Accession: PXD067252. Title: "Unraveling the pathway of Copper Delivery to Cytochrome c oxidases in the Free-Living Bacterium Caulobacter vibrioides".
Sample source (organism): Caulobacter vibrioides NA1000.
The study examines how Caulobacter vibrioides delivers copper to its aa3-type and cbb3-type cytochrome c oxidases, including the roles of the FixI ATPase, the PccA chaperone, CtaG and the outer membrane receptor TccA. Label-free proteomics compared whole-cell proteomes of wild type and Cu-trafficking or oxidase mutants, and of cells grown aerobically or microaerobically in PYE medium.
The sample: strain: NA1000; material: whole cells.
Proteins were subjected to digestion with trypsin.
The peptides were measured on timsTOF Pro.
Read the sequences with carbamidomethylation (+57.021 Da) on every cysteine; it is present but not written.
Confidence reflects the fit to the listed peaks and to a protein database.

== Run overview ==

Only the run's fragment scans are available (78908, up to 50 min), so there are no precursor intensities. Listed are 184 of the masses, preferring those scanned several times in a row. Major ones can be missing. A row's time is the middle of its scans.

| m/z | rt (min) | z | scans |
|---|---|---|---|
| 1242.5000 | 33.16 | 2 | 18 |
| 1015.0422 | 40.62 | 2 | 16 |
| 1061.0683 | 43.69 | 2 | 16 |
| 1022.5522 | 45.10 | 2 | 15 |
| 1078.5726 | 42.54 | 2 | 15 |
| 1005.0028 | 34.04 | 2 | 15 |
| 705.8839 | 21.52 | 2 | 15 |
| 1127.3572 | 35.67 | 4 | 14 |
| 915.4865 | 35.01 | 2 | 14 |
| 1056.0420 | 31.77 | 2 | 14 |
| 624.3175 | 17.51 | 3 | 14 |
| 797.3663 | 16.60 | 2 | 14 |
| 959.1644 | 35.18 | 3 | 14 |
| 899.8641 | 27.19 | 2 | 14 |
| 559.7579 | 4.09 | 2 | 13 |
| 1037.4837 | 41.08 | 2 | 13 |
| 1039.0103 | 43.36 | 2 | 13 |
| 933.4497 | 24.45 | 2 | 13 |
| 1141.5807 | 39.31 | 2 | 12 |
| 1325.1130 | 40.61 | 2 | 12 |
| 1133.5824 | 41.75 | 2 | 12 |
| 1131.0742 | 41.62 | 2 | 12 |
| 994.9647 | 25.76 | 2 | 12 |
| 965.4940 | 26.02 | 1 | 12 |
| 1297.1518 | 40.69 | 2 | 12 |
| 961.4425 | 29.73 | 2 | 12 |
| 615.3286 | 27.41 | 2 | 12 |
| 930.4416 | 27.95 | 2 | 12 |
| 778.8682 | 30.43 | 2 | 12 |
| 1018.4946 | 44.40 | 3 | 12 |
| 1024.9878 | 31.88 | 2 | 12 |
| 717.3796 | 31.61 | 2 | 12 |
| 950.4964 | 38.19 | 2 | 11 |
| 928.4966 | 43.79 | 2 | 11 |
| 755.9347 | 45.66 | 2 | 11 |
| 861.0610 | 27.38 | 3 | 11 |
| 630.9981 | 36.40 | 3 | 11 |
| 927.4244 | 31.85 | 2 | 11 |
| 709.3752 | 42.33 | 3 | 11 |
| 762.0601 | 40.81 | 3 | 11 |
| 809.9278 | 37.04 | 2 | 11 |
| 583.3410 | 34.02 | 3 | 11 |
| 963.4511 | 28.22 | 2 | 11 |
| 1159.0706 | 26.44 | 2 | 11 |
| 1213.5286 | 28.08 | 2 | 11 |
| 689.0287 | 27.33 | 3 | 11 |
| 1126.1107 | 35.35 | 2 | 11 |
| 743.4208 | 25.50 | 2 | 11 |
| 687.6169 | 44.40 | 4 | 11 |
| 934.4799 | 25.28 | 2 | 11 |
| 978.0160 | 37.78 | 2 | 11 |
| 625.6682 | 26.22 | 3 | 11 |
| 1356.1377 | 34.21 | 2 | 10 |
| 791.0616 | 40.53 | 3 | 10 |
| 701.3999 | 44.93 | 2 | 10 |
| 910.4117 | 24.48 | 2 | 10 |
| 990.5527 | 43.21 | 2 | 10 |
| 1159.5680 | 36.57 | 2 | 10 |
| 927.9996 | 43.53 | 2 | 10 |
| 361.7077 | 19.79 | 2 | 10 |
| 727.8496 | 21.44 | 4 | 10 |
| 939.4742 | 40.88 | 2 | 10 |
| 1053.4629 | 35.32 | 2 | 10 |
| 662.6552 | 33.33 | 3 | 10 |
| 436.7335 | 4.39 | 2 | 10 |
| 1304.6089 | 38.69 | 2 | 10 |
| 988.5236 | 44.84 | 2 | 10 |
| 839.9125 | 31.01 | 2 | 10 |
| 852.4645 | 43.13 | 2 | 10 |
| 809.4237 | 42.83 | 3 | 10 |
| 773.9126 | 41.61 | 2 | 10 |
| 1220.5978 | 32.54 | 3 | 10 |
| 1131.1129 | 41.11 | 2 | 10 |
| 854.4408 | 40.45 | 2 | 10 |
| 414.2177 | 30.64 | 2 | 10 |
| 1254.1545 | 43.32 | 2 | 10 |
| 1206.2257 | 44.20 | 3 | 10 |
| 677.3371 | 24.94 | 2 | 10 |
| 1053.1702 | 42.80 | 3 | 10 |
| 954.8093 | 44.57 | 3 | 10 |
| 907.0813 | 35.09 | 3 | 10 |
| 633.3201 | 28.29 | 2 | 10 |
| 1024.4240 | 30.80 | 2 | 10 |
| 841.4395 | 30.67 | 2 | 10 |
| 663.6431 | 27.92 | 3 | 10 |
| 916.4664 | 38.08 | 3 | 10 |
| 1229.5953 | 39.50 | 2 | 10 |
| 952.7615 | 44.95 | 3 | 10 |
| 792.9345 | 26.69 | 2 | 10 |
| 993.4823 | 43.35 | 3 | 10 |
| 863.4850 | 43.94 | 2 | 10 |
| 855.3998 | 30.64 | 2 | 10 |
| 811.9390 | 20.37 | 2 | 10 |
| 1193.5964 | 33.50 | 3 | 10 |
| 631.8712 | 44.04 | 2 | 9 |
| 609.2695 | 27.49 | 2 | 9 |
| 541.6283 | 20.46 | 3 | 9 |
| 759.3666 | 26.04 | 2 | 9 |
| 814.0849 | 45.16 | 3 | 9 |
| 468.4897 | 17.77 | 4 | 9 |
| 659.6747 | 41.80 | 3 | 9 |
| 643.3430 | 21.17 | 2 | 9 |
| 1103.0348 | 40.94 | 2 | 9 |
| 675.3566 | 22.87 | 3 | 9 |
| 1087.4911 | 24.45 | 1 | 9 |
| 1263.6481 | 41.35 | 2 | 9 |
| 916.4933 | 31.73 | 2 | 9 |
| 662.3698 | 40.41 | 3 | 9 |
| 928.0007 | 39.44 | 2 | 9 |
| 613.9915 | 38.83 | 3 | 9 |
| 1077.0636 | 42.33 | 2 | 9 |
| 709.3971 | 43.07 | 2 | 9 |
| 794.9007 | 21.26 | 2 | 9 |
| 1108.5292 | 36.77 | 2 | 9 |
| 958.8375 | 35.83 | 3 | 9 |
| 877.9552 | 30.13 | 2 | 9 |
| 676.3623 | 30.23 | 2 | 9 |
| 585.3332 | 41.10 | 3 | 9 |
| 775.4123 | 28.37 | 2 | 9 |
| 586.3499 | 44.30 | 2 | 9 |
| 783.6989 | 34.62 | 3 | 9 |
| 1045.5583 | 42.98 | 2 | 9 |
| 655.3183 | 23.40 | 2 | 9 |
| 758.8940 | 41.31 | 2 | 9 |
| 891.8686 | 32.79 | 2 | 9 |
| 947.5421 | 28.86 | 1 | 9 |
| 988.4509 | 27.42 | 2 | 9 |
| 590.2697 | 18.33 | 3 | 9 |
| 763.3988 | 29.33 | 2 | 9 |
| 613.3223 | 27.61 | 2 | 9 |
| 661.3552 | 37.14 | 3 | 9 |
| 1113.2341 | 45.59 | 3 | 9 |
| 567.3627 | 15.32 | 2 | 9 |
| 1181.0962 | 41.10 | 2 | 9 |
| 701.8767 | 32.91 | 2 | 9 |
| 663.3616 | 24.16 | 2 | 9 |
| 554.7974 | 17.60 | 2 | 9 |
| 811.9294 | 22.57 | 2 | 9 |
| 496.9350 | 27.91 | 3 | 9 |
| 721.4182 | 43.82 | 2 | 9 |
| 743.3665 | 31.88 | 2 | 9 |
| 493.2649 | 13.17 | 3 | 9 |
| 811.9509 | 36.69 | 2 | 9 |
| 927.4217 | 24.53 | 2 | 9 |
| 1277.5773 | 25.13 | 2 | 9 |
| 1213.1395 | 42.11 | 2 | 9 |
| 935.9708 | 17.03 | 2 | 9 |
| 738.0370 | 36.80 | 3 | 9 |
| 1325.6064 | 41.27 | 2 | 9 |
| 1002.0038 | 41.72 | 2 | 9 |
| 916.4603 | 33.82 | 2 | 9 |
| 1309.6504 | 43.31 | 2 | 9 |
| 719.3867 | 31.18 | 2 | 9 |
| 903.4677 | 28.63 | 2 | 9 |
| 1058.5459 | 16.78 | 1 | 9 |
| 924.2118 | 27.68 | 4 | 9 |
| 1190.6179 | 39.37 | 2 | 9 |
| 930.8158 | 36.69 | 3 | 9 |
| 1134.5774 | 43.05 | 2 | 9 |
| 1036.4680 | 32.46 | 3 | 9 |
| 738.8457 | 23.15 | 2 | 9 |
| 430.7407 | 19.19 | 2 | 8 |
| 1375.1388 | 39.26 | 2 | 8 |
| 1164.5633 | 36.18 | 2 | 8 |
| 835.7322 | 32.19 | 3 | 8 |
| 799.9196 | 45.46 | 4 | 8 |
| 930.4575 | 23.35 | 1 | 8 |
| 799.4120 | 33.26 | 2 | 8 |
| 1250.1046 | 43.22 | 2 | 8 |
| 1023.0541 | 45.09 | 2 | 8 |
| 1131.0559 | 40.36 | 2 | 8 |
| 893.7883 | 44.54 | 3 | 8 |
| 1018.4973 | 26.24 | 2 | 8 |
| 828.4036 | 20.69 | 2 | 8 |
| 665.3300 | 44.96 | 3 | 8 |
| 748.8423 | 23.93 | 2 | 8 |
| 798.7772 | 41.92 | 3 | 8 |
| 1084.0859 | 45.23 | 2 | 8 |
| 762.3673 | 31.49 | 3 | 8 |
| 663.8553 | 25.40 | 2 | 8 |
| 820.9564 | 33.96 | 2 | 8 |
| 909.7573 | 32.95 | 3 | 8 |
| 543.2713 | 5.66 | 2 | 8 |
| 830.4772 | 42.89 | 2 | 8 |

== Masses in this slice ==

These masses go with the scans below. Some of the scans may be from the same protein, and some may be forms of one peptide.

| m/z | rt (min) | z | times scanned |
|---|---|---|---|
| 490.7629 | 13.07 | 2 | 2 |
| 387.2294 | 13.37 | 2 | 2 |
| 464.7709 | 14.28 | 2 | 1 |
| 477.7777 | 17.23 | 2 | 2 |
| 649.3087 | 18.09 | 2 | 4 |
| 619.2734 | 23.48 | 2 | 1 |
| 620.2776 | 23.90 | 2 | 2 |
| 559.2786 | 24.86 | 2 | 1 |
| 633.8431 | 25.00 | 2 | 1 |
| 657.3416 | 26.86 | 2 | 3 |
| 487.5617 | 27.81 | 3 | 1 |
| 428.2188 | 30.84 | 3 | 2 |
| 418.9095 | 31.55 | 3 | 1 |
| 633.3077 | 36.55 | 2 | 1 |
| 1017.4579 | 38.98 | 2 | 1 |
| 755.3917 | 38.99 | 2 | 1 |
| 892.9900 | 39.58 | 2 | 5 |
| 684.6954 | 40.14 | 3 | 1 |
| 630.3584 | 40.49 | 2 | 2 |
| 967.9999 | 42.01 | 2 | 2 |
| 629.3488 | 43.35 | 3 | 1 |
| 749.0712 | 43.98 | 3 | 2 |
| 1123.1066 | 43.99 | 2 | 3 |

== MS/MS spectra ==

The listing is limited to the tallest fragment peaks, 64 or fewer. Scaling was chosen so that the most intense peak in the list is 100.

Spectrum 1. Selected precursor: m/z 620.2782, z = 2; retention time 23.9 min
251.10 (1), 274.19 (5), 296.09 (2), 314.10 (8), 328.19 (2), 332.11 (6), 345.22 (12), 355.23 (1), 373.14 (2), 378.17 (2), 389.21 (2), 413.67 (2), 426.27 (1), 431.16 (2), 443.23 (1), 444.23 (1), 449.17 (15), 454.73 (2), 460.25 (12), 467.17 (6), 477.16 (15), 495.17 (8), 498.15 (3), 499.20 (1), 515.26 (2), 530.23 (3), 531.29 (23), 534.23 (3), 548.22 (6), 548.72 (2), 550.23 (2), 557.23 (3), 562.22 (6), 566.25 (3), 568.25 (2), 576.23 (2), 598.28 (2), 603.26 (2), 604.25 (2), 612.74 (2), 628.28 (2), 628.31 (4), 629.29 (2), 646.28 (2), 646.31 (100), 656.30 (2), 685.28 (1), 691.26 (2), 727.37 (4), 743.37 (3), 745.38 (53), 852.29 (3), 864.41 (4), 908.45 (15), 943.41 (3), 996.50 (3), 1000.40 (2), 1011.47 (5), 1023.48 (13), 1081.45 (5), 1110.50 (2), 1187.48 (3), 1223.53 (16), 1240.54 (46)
Possible sequences:
1. ESDYVDADAVR (confident, 99%)
What each peak is: 646.31 [y6], 745.38 [y7], 531.29 [y5], 477.16 [b4-H2O], 908.45 [y8], 1023.48 [y9], 460.25 [y4], 345.22 [y3], 314.10 [b3-H2O], 495.17 [b4], 467.17 [a4], 332.11 [b3], 274.19 [y2], 628.31 [y6-H2O], 727.37 [y7-H2O], 1110.50 [y10], 328.19 [y3-NH3], 373.14 [internal DADA], 378.17 [internal DYV], 629.29 [y6-NH3], 691.26 [b6-H2O], 454.73 [y8++], 576.23 [b5-H2O], 443.23 [y4-NH3]

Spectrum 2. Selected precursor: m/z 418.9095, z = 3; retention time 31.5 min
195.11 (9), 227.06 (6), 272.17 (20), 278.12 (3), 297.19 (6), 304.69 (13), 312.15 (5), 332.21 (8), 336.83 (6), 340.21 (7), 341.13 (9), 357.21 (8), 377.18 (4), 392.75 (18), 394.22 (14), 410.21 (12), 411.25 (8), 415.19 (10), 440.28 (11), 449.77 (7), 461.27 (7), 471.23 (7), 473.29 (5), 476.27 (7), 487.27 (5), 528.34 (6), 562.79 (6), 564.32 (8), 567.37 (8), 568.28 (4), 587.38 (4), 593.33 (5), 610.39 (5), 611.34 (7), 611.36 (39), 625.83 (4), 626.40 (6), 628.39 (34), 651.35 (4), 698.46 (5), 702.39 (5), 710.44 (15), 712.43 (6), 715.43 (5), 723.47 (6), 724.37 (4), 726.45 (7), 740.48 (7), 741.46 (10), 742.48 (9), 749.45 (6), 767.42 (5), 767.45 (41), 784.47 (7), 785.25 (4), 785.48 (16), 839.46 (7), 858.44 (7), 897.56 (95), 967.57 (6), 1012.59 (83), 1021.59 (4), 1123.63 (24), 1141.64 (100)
Possible sequences:
1. LEDLGVSLRPR (confident, 99%)
What each peak is: 1141.64 [y10], 897.56 [y8], 1012.59 [y9], 767.45 [y7-NH3], 611.36 [y5-NH3], 628.39 [y5], 1123.63 [y10-H2O], 272.17 [y2], 392.75 [y7++], 710.44 [y6-NH3], 440.28 [y8-H2O++], 411.25 [y3-NH3], 784.47 [y7], 610.39 [y5-H2O]

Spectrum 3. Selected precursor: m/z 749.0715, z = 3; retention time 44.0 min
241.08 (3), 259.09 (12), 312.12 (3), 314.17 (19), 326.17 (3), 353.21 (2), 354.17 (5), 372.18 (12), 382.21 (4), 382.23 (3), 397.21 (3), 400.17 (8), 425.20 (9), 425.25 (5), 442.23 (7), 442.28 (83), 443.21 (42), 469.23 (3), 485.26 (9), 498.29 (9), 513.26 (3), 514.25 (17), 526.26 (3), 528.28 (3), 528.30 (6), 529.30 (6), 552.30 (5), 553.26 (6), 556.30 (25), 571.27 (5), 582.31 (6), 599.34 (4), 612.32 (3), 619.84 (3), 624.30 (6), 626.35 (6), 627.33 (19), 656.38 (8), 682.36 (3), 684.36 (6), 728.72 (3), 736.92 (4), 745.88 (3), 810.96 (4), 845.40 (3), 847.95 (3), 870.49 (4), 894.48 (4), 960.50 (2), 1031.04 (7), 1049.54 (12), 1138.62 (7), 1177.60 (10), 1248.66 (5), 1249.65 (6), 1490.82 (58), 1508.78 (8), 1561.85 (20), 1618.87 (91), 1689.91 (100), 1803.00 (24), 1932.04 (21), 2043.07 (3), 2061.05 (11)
Possible sequences:
1. ALEEIAGAPGVVMHTIVDPGLR (confident, 99%)
What each peak is: 1689.91 [y17], 1618.87 [y16], 442.28 [y4], 1490.82 [y14], 443.21 [b4], 556.30 [b5], 1803.00 [y18], 1932.04 [y19], 1561.85 [y15], 314.17 [b3], 627.33 [b6], 372.18 [internal LEE], 259.09 [internal EE], 2061.05 [y20], 425.20 [b4-H2O], 656.38 [y6], 1138.62 [y10], 1031.04 [y20++], 528.30 [a5], 684.36 [b7], 354.17 [internal LEE-H2O], 425.25 [y4-NH3], 870.49 [y8], 736.92 [y14-H2O++], 599.34 [a6], 2043.07 [y20-H2O]

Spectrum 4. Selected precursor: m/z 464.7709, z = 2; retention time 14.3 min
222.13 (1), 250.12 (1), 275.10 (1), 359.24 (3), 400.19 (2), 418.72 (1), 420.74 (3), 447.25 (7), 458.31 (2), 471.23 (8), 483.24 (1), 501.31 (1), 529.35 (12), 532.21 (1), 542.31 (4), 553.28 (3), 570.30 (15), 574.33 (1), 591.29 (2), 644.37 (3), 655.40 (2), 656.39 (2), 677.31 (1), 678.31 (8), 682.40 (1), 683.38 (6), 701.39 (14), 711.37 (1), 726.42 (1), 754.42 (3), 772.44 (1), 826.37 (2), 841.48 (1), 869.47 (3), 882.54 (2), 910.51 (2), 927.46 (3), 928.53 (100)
Possible sequences:
1. ARGDAVIAR (confident, 99%)
What each peak is: 928.53 [parent], 570.30 [b6], 701.39 [y7], 529.35 [y5], 471.23 [b5], 683.38 [b7], 542.31 [a6], 644.37 [y6], 754.42 [b8], 359.24 [y3], 553.28 [b6-NH3], 420.74 [y8-NH3++], 400.19 [b4], 458.31 [y4], 726.42 [a8]

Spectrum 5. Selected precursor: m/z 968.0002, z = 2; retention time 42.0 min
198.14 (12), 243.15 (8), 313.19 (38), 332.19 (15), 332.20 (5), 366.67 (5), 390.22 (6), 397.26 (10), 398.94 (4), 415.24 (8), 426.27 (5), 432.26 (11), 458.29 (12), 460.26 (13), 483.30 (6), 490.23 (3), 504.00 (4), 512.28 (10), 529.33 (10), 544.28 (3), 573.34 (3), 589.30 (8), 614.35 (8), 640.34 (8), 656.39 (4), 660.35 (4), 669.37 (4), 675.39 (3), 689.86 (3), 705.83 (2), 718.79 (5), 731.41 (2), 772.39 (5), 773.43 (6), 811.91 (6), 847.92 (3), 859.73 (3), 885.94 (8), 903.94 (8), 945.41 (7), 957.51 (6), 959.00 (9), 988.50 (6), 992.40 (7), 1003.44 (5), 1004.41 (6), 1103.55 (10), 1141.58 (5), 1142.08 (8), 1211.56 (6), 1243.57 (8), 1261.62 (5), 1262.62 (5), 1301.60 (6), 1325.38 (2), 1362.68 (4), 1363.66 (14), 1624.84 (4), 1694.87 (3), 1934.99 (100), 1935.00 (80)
Possible sequences:
1. LQAFLTGTDESLFDHLK (confident, 99%)
What each peak is: 1934.99 [parent], 313.19 [b3], 460.26 [b4], 432.26 [a4], 512.28 [y4], 397.26 [y3], 1103.55 [y9], 959.00 [parent-H2O++], 885.94 [b16-H2O++], 1243.57 [y11-H2O], 988.50 [y8], 811.91 [y14++], 332.20 [internal AFL], 1261.62 [y11], 1262.62 [y11 M+1], 656.39 [b6-H2O], 1362.68 [y12], 573.34 [b5], 731.41 [b7]

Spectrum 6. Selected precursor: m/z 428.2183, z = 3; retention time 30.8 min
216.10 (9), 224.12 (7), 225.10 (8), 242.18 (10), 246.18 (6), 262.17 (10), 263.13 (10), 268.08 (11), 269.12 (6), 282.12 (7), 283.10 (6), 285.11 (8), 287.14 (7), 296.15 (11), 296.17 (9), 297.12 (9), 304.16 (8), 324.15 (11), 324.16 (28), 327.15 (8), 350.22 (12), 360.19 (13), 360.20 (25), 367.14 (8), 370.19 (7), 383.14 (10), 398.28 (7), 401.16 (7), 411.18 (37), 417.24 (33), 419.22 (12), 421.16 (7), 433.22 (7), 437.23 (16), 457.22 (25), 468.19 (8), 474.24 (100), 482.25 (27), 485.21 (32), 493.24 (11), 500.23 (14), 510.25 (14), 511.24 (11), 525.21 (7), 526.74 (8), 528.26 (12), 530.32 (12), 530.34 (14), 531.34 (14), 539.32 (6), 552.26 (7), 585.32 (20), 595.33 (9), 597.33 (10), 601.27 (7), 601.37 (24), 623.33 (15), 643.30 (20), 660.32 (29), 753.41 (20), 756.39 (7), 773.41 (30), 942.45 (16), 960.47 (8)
Possible sequences:
1. VSHWLWNQGR (confident, 99%)
What each peak is: 474.24 [y4], 411.18 [internal SHW], 773.41 [y6], 660.32 [y5], 324.16 [b3], 482.25 [a4], 360.20 [y3], 457.22 [y4-NH3], 643.30 [y5-NH3], 437.23 [internal HWL], 942.45 [y7-NH3], 623.33 [b5], 510.25 [b4], 296.17 [a3], 595.33 [a5], 756.39 [y6-NH3]
Likely also present: LKVDEPALIER/3 at m/z 428.25, with 304.16 [y2], 417.24 [y3], 585.32 [b5], 601.37 [y5], 753.41 [b7]

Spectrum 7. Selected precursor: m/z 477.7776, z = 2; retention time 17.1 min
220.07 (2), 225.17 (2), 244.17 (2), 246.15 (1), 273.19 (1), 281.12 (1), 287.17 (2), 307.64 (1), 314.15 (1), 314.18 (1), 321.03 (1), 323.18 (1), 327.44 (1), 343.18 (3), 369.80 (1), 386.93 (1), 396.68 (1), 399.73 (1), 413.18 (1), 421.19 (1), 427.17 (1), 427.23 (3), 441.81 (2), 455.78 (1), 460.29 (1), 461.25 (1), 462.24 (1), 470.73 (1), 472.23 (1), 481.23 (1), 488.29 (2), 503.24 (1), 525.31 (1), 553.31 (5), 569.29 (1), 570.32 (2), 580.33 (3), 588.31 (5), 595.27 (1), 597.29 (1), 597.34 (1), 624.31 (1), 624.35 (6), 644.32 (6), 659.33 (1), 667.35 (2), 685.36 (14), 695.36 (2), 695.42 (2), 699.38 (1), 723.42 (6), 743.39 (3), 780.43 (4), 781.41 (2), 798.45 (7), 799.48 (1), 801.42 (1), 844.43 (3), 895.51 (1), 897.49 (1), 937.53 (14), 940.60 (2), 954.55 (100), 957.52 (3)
Possible sequences:
1. RLPGEAVGR (confident, 99%)
What each peak is: 954.55 [parent], 685.36 [y7], 798.45 [y8], 723.42 [b7], 624.35 [b6], 553.31 [b5], 588.31 [y6], 780.43 [b8], 343.18 [y7++], 667.35 [y7-H2O], 781.41 [y8-NH3], 695.42 [a7], 314.18 [y3-NH3], 525.31 [a5], 399.73 [y8++]

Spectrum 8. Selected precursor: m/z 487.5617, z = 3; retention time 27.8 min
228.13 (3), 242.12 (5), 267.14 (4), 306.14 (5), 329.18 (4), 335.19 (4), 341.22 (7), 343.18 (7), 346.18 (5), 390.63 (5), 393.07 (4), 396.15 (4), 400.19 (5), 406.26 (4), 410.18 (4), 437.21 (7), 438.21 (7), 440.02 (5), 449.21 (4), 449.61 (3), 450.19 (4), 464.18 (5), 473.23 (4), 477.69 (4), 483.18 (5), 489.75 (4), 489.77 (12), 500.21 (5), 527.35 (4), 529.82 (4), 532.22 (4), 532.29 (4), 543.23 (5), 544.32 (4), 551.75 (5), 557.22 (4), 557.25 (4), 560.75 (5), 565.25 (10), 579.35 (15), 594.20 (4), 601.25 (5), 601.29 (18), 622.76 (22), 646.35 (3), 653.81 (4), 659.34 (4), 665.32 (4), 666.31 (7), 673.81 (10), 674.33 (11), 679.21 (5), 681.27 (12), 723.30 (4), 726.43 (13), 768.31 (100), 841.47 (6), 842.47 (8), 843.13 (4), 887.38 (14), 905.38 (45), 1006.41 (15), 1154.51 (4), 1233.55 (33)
Possible sequences:
1. GGLNLTHSEDFDR (confident, 99%)
What each peak is: 768.31 [y6], 905.38 [y7], 1233.55 [y10], 1006.41 [y8], 887.38 [y7-H2O], 681.27 [y5], 673.81 [y11++], 341.22 [internal LNL], 437.21 [y3], 551.75 [y9-NH3++], 1154.51 [b11-NH3], 665.32 [y11-NH3++], 228.13 [b3]

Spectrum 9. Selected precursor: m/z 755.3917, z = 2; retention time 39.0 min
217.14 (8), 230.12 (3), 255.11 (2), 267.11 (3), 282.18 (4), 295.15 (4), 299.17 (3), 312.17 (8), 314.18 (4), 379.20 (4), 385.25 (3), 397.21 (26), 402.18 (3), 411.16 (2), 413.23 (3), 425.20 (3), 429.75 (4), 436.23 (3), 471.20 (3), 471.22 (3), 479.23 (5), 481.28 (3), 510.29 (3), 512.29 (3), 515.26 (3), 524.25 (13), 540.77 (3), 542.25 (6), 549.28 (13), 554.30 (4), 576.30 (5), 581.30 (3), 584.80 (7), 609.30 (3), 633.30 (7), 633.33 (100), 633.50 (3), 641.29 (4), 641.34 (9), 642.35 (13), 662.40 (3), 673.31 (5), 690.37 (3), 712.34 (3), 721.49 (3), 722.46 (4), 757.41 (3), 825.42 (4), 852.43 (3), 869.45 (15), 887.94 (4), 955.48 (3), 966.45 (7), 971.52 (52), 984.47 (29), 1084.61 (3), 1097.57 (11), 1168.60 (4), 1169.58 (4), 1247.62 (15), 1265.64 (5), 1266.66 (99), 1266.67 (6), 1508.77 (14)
Possible sequences:
1. MIPALDIDSLEHR (confident, 99%)
What each peak is: 633.33 [y11++], 984.47 [y8], 397.21 [internal PALD], 869.45 [b8], 1247.62 [y11-H2O], 549.28 [y9++], 1097.57 [y9], 641.34 [b6], 217.14 [a2], 312.17 [y2], 584.80 [y10++], 966.45 [y8-H2O], 1265.64 [y11], 554.30 [y4], 282.18 [internal IPA], 1168.60 [y10], 295.15 [y2-NH3], 540.77 [y9-NH3++], 413.23 [b4], 852.43 [y7-NH3], 267.11 [internal EH]

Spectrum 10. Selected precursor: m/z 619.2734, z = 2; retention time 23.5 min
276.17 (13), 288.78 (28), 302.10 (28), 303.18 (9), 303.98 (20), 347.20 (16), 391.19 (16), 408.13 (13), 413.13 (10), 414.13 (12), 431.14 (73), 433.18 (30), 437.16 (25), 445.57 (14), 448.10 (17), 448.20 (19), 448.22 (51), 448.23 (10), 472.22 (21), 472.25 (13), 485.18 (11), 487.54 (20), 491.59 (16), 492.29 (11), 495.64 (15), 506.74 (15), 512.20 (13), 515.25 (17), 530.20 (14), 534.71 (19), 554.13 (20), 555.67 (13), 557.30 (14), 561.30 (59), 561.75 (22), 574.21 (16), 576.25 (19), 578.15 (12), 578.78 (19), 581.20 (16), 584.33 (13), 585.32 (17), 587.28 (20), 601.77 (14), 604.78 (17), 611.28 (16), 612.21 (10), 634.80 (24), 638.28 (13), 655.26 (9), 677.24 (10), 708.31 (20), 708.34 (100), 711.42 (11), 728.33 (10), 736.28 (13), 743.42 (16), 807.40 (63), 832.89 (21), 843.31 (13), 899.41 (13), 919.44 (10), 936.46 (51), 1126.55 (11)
Possible sequences:
1. DGEEVM[+15.9949]LGDTR (confident, 99%)
What each peak is: 708.34 [y6], 431.14 [b4], 807.40 [y7], 561.30 [y5], 448.22 [y4], 936.46 [y8], 433.18 [internal M[+15.9949]LGD], 302.10 [b3], 561.75 [y10++], 391.19 [y3], 530.20 [b5], 512.20 [b5-H2O], 276.17 [y2], 413.13 [b4-H2O], 677.24 [b6]

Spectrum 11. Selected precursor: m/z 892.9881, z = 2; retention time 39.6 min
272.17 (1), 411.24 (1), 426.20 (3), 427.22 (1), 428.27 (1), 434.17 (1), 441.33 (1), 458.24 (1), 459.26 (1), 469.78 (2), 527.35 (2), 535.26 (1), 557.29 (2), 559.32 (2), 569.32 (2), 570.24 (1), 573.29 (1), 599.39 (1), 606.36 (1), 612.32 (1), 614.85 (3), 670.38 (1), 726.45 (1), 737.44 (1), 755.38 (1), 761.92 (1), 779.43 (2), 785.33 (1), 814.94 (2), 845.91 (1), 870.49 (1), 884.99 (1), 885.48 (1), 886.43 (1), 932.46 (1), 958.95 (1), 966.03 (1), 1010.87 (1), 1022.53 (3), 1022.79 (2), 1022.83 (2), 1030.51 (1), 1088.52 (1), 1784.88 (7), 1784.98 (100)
Possible sequences:
1. GVALSEITVCVLDRPR (fairly confident, 90%)
What each peak is: 614.85 [y10++], 814.94 [y14++], 557.29 [b6], 779.43 [y13++], 428.27 [y3], 272.17 [y2], 870.49 [b9], 670.38 [b7], 1030.51 [b10], 411.24 [y3-NH3], 737.44 [y6-H2O]

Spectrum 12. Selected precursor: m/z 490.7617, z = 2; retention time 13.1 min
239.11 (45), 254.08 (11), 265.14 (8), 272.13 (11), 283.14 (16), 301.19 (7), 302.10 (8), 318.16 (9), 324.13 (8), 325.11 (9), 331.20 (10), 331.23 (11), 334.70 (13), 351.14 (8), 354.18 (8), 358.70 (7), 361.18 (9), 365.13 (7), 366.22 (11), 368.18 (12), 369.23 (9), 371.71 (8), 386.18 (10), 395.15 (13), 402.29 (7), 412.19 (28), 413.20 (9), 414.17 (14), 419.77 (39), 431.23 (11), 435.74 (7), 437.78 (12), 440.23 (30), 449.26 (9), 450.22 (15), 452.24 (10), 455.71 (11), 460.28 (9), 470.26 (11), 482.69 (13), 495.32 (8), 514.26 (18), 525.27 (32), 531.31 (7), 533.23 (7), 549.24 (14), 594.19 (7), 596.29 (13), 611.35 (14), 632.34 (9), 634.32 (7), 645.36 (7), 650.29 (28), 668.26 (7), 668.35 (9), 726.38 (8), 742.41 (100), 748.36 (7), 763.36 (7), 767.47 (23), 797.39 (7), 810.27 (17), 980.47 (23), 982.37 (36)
Possible sequences:
1. THPNAEIAK (confident, 99%)
What each peak is: 742.41 [y7], 239.11 [b2], 440.23 [y8++], 650.29 [b6], 283.14 [internal PNA], 450.22 [b4], 431.23 [y8-H2O++], 331.23 [y3], 318.16 [b3-H2O], 460.28 [y4], 371.71 [y7++], 645.36 [y6], 763.36 [b7], 531.31 [y5]

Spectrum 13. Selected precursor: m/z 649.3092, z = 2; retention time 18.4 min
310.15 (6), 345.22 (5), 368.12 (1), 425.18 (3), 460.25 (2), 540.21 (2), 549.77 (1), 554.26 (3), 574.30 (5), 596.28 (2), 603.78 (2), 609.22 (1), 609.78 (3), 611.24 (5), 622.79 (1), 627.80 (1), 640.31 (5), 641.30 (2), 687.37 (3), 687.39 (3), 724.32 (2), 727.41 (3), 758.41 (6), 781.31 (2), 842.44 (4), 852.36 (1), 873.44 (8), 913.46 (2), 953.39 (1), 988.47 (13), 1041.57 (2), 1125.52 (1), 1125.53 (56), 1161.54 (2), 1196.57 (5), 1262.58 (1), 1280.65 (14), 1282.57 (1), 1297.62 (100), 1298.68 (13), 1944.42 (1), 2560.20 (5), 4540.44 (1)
Possible sequences:
1. TAHDDAINDAVR (confident, 99%)
What each peak is: 1297.62 [parent], 1125.53 [y10], 988.47 [y9], 873.44 [y8], 310.15 [b3], 758.41 [y7], 1196.57 [y11], 574.30 [y5], 345.22 [y3], 611.24 [b6], 640.31 [parent-H2O++], 554.26 [y10-H2O++], 425.18 [b4], 687.37 [y6], 540.21 [b5], 460.25 [y4], 724.32 [b7], 368.12 [internal HDD], 953.39 [b9]

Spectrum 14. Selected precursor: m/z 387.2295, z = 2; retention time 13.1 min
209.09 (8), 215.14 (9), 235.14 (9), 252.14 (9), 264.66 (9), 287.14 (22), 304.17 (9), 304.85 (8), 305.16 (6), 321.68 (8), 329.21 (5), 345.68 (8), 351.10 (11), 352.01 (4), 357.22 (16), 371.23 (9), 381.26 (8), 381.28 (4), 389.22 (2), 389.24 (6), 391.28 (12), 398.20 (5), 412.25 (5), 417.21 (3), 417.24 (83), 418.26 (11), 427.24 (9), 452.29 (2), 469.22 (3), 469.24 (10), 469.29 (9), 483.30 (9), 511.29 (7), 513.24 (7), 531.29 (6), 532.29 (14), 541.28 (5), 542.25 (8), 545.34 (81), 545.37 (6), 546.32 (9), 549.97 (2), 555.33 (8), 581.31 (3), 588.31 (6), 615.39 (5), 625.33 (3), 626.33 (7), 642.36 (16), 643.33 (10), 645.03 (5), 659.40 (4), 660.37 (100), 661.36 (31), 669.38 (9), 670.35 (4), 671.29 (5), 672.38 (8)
Possible sequences: no reliable match

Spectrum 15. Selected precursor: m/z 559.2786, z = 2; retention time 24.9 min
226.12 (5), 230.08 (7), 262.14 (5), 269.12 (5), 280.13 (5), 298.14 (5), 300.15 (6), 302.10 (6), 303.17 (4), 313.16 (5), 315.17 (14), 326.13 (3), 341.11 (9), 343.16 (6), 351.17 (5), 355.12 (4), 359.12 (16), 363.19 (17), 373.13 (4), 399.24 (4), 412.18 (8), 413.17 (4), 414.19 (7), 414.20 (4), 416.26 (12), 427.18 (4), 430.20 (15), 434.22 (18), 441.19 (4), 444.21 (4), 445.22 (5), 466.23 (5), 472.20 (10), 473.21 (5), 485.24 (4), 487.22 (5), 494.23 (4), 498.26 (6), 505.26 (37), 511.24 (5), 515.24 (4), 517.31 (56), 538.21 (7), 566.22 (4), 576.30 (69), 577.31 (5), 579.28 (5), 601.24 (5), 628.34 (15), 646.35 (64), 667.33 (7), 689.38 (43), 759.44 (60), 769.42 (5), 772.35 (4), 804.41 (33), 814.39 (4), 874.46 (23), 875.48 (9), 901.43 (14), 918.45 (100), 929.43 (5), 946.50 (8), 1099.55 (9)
Possible sequences:
1. AGDDLAPSMLK (tentative, 40%)
2. anything else (tentative, 60%)
What each peak is: 646.35 [y6], 759.44 [y7], 874.46 [y8], 359.12 [b4], 628.34 [y6-H2O], 315.17 [y6-NH3++], 472.20 [b5], 341.11 [b4-H2O], 300.15 [internal DLA], 444.21 [a5], 515.24 [y10-NH3++]
Likely also present: SINDIAAATDK/2 at m/z 559.79, with 262.14 [y2], 363.19 [y3], 434.22 [y4], 505.26 [y5], 576.30 [y6], 689.38 [y7], 804.41 [y8], 918.45 [y9]

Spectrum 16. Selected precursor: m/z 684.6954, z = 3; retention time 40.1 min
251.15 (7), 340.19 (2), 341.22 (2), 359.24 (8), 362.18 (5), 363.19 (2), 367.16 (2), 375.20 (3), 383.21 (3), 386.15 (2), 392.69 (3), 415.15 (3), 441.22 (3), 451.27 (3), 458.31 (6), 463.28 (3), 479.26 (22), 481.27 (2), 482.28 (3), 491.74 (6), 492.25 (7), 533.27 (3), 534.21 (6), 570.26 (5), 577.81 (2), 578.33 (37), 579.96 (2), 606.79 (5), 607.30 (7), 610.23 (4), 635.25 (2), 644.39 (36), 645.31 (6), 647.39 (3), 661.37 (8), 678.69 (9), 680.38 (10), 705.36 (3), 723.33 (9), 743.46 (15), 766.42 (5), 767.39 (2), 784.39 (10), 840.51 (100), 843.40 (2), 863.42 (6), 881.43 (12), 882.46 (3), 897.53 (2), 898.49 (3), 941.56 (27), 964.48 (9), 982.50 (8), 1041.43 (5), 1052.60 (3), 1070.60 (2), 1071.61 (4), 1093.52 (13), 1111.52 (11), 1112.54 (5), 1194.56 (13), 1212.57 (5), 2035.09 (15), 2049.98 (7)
Possible sequences:
1. HLEVVTSDTETPVWVALR (confident, 99%)
What each peak is: 840.51 [y7], 578.33 [b5], 644.39 [y5], 941.56 [y8], 479.26 [b4], 743.46 [y6], 1093.52 [b10-H2O], 1194.56 [b11-H2O], 881.43 [b8], 1111.52 [b10], 678.69 [parent-H2O+++], 964.48 [b9-H2O], 982.50 [b9], 359.24 [y3], 661.37 [b6-H2O], 251.15 [b2], 491.74 [b9++], 863.42 [b8-H2O], 458.31 [y4], 362.18 [b3-H2O], 606.79 [b11++], 766.42 [b7], 1212.57 [b11], 383.21 [internal PVW], 451.27 [a4], 482.28 [internal PVWV], 1052.60 [y9-H2O], 441.22 [b8++], 1070.60 [y9], 340.19 [b6++], 577.81 [y10-NH3++]

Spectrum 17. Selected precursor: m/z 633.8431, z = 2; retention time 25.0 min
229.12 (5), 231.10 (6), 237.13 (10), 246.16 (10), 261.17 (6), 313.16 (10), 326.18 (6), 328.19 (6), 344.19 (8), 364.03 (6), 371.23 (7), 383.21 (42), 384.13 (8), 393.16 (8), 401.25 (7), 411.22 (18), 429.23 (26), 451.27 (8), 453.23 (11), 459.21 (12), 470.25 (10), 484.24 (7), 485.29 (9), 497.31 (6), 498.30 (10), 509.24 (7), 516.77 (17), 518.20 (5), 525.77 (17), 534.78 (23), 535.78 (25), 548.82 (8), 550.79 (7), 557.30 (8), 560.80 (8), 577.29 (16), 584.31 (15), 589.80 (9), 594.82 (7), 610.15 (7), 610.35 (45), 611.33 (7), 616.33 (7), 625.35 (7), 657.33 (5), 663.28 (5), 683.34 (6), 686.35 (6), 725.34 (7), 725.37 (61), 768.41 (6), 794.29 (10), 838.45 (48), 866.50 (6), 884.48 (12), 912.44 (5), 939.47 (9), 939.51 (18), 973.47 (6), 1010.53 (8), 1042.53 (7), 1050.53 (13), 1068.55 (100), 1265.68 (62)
Possible sequences:
1. VVETLDNLHAR (confident, 99%)
What each peak is: 1068.55 [y9], 725.37 [y6], 838.45 [y7], 610.35 [y5], 383.21 [y3], 429.23 [b4], 534.78 [y9++], 411.22 [b4-H2O], 939.51 [y8], 525.77 [y9-H2O++], 584.31 [y10++], 1050.53 [y9-H2O], 459.21 [internal ETLD], 884.48 [b8], 246.16 [y2], 470.25 [y8++], 328.19 [b3], 231.10 [internal ET], 229.12 [internal VE], 657.33 [b6]

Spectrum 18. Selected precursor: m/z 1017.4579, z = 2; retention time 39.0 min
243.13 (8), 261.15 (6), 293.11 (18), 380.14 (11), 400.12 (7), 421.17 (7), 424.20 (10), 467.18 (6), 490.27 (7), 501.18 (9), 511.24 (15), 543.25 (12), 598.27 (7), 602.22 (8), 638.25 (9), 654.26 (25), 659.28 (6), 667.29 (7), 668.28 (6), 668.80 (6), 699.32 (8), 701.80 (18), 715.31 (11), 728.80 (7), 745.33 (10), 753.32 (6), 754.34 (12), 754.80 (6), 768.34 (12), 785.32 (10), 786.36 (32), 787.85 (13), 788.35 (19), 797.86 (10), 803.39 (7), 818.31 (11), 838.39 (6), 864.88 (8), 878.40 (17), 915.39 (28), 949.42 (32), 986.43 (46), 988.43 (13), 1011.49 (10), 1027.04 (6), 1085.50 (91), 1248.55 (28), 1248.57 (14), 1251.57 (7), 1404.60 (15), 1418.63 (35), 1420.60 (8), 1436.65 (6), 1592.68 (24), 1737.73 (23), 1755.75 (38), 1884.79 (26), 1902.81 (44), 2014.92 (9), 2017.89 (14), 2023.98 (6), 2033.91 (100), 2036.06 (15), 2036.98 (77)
Possible sequences:
1. TM[+15.9949]DHTLAEAVYSTSSYEI (confident, 99%)
What each peak is: 2033.91 [parent], 1085.50 [b10], 986.43 [b9], 1902.81 [b17], 1755.75 [b16-H2O], 1418.63 [b13-H2O], 786.36 [b7], 949.42 [y8], 915.39 [b8], 1248.55 [b11], 1884.79 [b17-H2O], 1592.68 [b15-H2O], 511.24 [y4], 1248.57 [y11], 543.25 [b10++], 768.34 [b7-H2O], 715.31 [b6], 380.14 [internal SYE], 424.20 [y3], 501.18 [b4], 699.32 [y6], 602.22 [b5], 243.13 [y2-H2O], 598.27 [y5], 467.18 [internal SSYE], 753.32 [b14-H2O++], 261.15 [y2], 1436.65 [b13]

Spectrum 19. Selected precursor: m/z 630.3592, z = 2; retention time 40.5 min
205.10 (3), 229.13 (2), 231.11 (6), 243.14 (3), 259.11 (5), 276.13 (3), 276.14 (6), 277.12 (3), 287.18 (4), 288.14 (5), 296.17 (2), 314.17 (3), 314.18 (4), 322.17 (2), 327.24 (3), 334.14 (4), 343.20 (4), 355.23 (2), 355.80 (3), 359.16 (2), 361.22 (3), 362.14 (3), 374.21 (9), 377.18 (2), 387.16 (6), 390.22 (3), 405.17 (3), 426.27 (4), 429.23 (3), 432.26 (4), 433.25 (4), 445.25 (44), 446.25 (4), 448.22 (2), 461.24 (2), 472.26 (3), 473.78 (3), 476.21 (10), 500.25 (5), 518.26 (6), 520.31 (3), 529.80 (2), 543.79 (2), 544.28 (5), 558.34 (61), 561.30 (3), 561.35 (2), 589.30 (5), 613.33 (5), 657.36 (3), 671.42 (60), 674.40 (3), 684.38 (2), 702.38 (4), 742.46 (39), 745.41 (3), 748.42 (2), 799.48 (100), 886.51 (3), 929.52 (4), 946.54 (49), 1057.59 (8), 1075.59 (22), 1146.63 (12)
Possible sequences:
1. LAEFGALLAQAR (confident, 99%)
What each peak is: 799.48 [y8], 558.34 [y5], 671.42 [y6], 946.54 [y9], 445.25 [y4], 742.46 [y7], 1075.59 [y10], 1146.63 [y11], 374.21 [y3], 1057.59 [y10-H2O], 276.14 [internal FGA], 518.26 [b5], 500.25 [b5-H2O], 589.30 [b6], 702.38 [b7], 426.27 [internal LLAQ], 433.25 [a4], 334.14 [internal EFG], 929.52 [y9-NH3], 405.17 [internal AEFG], 561.30 [a6], 473.78 [y9++], 205.10 [internal FG], 886.51 [b9], 314.17 [b3], 684.38 [b7-H2O], 461.24 [b4], 229.13 [y2-NH3]

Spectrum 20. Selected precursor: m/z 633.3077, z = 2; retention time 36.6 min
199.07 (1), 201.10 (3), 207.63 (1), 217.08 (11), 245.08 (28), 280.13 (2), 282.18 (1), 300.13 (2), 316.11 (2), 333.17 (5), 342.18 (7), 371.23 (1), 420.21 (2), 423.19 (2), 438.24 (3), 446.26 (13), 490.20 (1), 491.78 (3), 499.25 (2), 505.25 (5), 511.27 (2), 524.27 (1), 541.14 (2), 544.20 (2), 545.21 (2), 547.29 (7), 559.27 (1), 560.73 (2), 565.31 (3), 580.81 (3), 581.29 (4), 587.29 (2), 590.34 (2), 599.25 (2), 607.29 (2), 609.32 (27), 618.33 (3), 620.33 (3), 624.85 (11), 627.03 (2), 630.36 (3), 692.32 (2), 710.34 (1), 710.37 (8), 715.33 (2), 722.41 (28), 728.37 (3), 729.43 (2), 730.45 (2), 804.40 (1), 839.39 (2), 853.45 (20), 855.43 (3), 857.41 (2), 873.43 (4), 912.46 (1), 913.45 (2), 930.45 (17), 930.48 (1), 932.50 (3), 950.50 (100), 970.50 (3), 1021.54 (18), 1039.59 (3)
Possible sequences:
1. DEAPMLYIGEK (confident, 99%)
What each peak is: 950.50 [y8], 722.41 [y6], 245.08 [b2], 609.32 [y5], 853.45 [y7], 1021.54 [y9], 446.26 [y4], 217.08 [a2], 342.18 [internal PML], 333.17 [y3], 505.25 [internal PMLY], 618.33 [internal PMLYI], 932.50 [y8-H2O], 511.27 [y9++], 316.11 [b3], 544.20 [b5]

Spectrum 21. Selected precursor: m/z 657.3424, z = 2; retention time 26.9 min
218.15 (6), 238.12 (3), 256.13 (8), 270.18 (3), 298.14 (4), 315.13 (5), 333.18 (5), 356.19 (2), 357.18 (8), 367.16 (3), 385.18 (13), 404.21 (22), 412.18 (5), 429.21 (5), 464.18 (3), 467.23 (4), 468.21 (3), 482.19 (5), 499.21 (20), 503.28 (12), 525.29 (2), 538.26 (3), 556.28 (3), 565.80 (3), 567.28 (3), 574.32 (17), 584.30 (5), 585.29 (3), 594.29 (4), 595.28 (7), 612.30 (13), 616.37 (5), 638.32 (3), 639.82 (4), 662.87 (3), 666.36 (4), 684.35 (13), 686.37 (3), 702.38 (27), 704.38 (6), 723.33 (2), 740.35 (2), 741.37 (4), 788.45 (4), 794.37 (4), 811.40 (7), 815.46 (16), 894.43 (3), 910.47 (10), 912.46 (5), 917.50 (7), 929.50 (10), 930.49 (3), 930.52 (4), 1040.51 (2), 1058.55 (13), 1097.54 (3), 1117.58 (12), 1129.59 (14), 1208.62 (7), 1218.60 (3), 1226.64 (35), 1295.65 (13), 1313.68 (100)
Possible sequences:
1. SPAENIQAVADAK (confident, 99%)
What each peak is: 1313.68 [parent], 1226.64 [y12], 702.38 [y7], 404.21 [y4], 499.21 [b5], 574.32 [y6], 815.46 [y8], 1129.59 [y11], 385.18 [b4], 1058.55 [y10], 612.30 [b6], 503.28 [y5], 910.47 [b9], 929.50 [y9], 357.18 [a4], 256.13 [b3], 595.28 [b6-NH3], 811.40 [b8], 1208.62 [y12-H2O], 218.15 [y2], 584.30 [a6], 482.19 [b5-NH3], 412.18 [internal PAEN], 333.18 [y3], 315.13 [internal AEN], 298.14 [internal PAE], 794.37 [b8-NH3], 594.29 [b6-H2O], 238.12 [b3-H2O], 367.16 [b4-H2O], 356.19 [internal NIQ], 723.33 [b7-NH3], 740.35 [b7]

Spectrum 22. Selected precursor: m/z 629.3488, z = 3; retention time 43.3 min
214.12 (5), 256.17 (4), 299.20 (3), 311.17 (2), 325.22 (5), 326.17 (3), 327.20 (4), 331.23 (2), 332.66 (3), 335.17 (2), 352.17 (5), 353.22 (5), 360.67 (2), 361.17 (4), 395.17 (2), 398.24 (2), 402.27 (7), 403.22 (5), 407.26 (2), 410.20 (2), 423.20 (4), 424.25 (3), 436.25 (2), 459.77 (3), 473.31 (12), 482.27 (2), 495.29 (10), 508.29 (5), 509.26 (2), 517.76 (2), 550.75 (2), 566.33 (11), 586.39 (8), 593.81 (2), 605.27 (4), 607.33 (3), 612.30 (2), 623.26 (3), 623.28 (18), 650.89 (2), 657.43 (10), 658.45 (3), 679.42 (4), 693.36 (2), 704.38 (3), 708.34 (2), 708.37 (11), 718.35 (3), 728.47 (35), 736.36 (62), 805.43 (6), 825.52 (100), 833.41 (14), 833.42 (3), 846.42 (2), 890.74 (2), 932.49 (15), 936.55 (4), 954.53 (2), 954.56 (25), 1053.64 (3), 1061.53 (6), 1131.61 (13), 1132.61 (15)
Possible sequences:
1. EAHGLDLPVEPAALAAAIK (confident, 99%)
What each peak is: 825.52 [y9], 736.36 [b7], 728.47 [y8], 954.56 [y10], 623.28 [b6], 932.49 [b9], 833.41 [b8], 473.31 [y5], 708.37 [a7], 657.43 [y7], 495.29 [internal PAALAA], 586.39 [y6], 402.27 [y4], 1061.53 [b10], 214.12 [internal AAA], 353.22 [internal PAAL], 256.17 [internal AAL], 936.55 [y10-H2O], 423.20 [internal HGLD], 605.27 [b6-H2O], 327.20 [internal AALA], 1053.64 [y11], 718.35 [b7-H2O], 331.23 [y3], 395.17 [b4]

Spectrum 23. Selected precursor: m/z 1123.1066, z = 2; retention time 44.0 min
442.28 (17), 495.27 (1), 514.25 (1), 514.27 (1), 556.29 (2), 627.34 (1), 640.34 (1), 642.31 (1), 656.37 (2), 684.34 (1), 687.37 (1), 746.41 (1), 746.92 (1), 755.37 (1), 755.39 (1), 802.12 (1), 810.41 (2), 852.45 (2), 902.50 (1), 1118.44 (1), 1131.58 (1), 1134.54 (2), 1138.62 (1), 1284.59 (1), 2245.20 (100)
Same neutral mass as scan 3, in a different charge state and at about the same time. Shared peaks include scan 3's b5, b6, y4, y6 and y10.
Possible sequences:
1. ALEEIAGAPGVVMHTIVDPGLR (fairly confident, 90%)
What each peak is: 2245.20 [parent], 442.28 [y4], 852.45 [b9], 556.29 [b5], 656.37 [y6], 755.39 [b8], 627.34 [b6], 1138.62 [y10]

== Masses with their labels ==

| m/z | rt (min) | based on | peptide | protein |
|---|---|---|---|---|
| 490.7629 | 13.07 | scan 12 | THPNAEIAK | Conserved hypothetical membrane protein (A0A0H3CDJ6) |
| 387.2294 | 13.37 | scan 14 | unassigned | - |
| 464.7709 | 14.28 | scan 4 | ARGDAVIAR | NAD(FAD)-utilizing dehydrogenase (A0A0H3C4C5) |
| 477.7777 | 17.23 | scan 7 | RLPGEAVGR | recF |
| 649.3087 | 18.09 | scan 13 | TAHDDAINDAVR | Heat shock protein 15 (A0A0H3C624) |
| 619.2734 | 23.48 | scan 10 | DGEEVM[+15.9949]LGDTR | gloB |
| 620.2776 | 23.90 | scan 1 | ESDYVDADAVR | CC_0001 |
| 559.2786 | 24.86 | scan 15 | AGDDLAPSMLK (only a guess) | Acyl-CoA dehydrogenase (A0A258DCH9), if the peptide is right |
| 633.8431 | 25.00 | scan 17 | VVETLDNLHAR | Uncharacterized protein (A0A0H3CFR8) |
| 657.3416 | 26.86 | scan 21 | SPAENIQAVADAK | glpX |
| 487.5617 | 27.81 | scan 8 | GGLNLTHSEDFDR | NAD(FAD)-utilizing dehydrogenase (A0A0H3C4C5) |
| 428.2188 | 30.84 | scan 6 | VSHWLWNQGR | Serine acetyltransferase (A0A0H3CBB9) |
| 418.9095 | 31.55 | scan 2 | LEDLGVSLRPR | NAD(FAD)-utilizing dehydrogenase (A0A0H3C4C5) |
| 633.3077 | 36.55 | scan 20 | DEAPMLYIGEK | glpX |
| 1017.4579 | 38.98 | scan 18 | TM[+15.9949]DHTLAEAVYSTSSYEI | Serine acetyltransferase (A0A0H3CBB9) |
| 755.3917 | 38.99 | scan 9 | MIPALDIDSLEHR | CC_2483 |
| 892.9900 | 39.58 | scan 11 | GVALSEITVCVLDRPR | glpX |
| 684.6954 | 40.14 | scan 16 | HLEVVTSDTETPVWVALR | Serine acetyltransferase (A0A0H3CBB9) |
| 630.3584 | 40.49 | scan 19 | LAEFGALLAQAR | recF |
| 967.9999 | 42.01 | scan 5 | LQAFLTGTDESLFDHLK | recF |
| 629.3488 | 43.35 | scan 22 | EAHGLDLPVEPAALAAAIK | NAD(FAD)-utilizing dehydrogenase (A0A0H3C4C5) |
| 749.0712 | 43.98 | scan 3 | ALEEIAGAPGVVMHTIVDPGLR | CC_0001 |
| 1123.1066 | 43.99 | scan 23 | ALEEIAGAPGVVMHTIVDPGLR | CC_0001 |

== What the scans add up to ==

- Scans 1, 3 and 23: 2 peptides of Putative pyruvate, phosphate dikinase regulatory protein (CC_0001, Q9AC59). These scans cover residues 90-111 and 258-268 of its 315 residues.
- Scans 2, 4, 8 and 22: 4 peptides of NAD(FAD)-utilizing dehydrogenase (CCNA_00674, A0A0H3C4C5). These scans cover residues 63-75, 136-146, 242-250 and 322-340 of its 415 residues.
- Scans 5, 7 and 19: 3 peptides of DNA replication and repair protein RecF (recF, B8GXP9). These scans cover residues 66-74, 197-208 and 352-368 of its 387 residues.
- Scans 6, 16 and 18: 3 peptides of Serine acetyltransferase (CCNA_02734, A0A0H3CBB9). These scans cover residues 15-32, 134-143 and 273-290 of its 290 residues.
- Scans 11, 20 and 21: 3 peptides of Fructose-1,6-bisphosphatase (glpX, A0A0H3C840). These scans cover residues 66-76 and 144-172 of its 317 residues.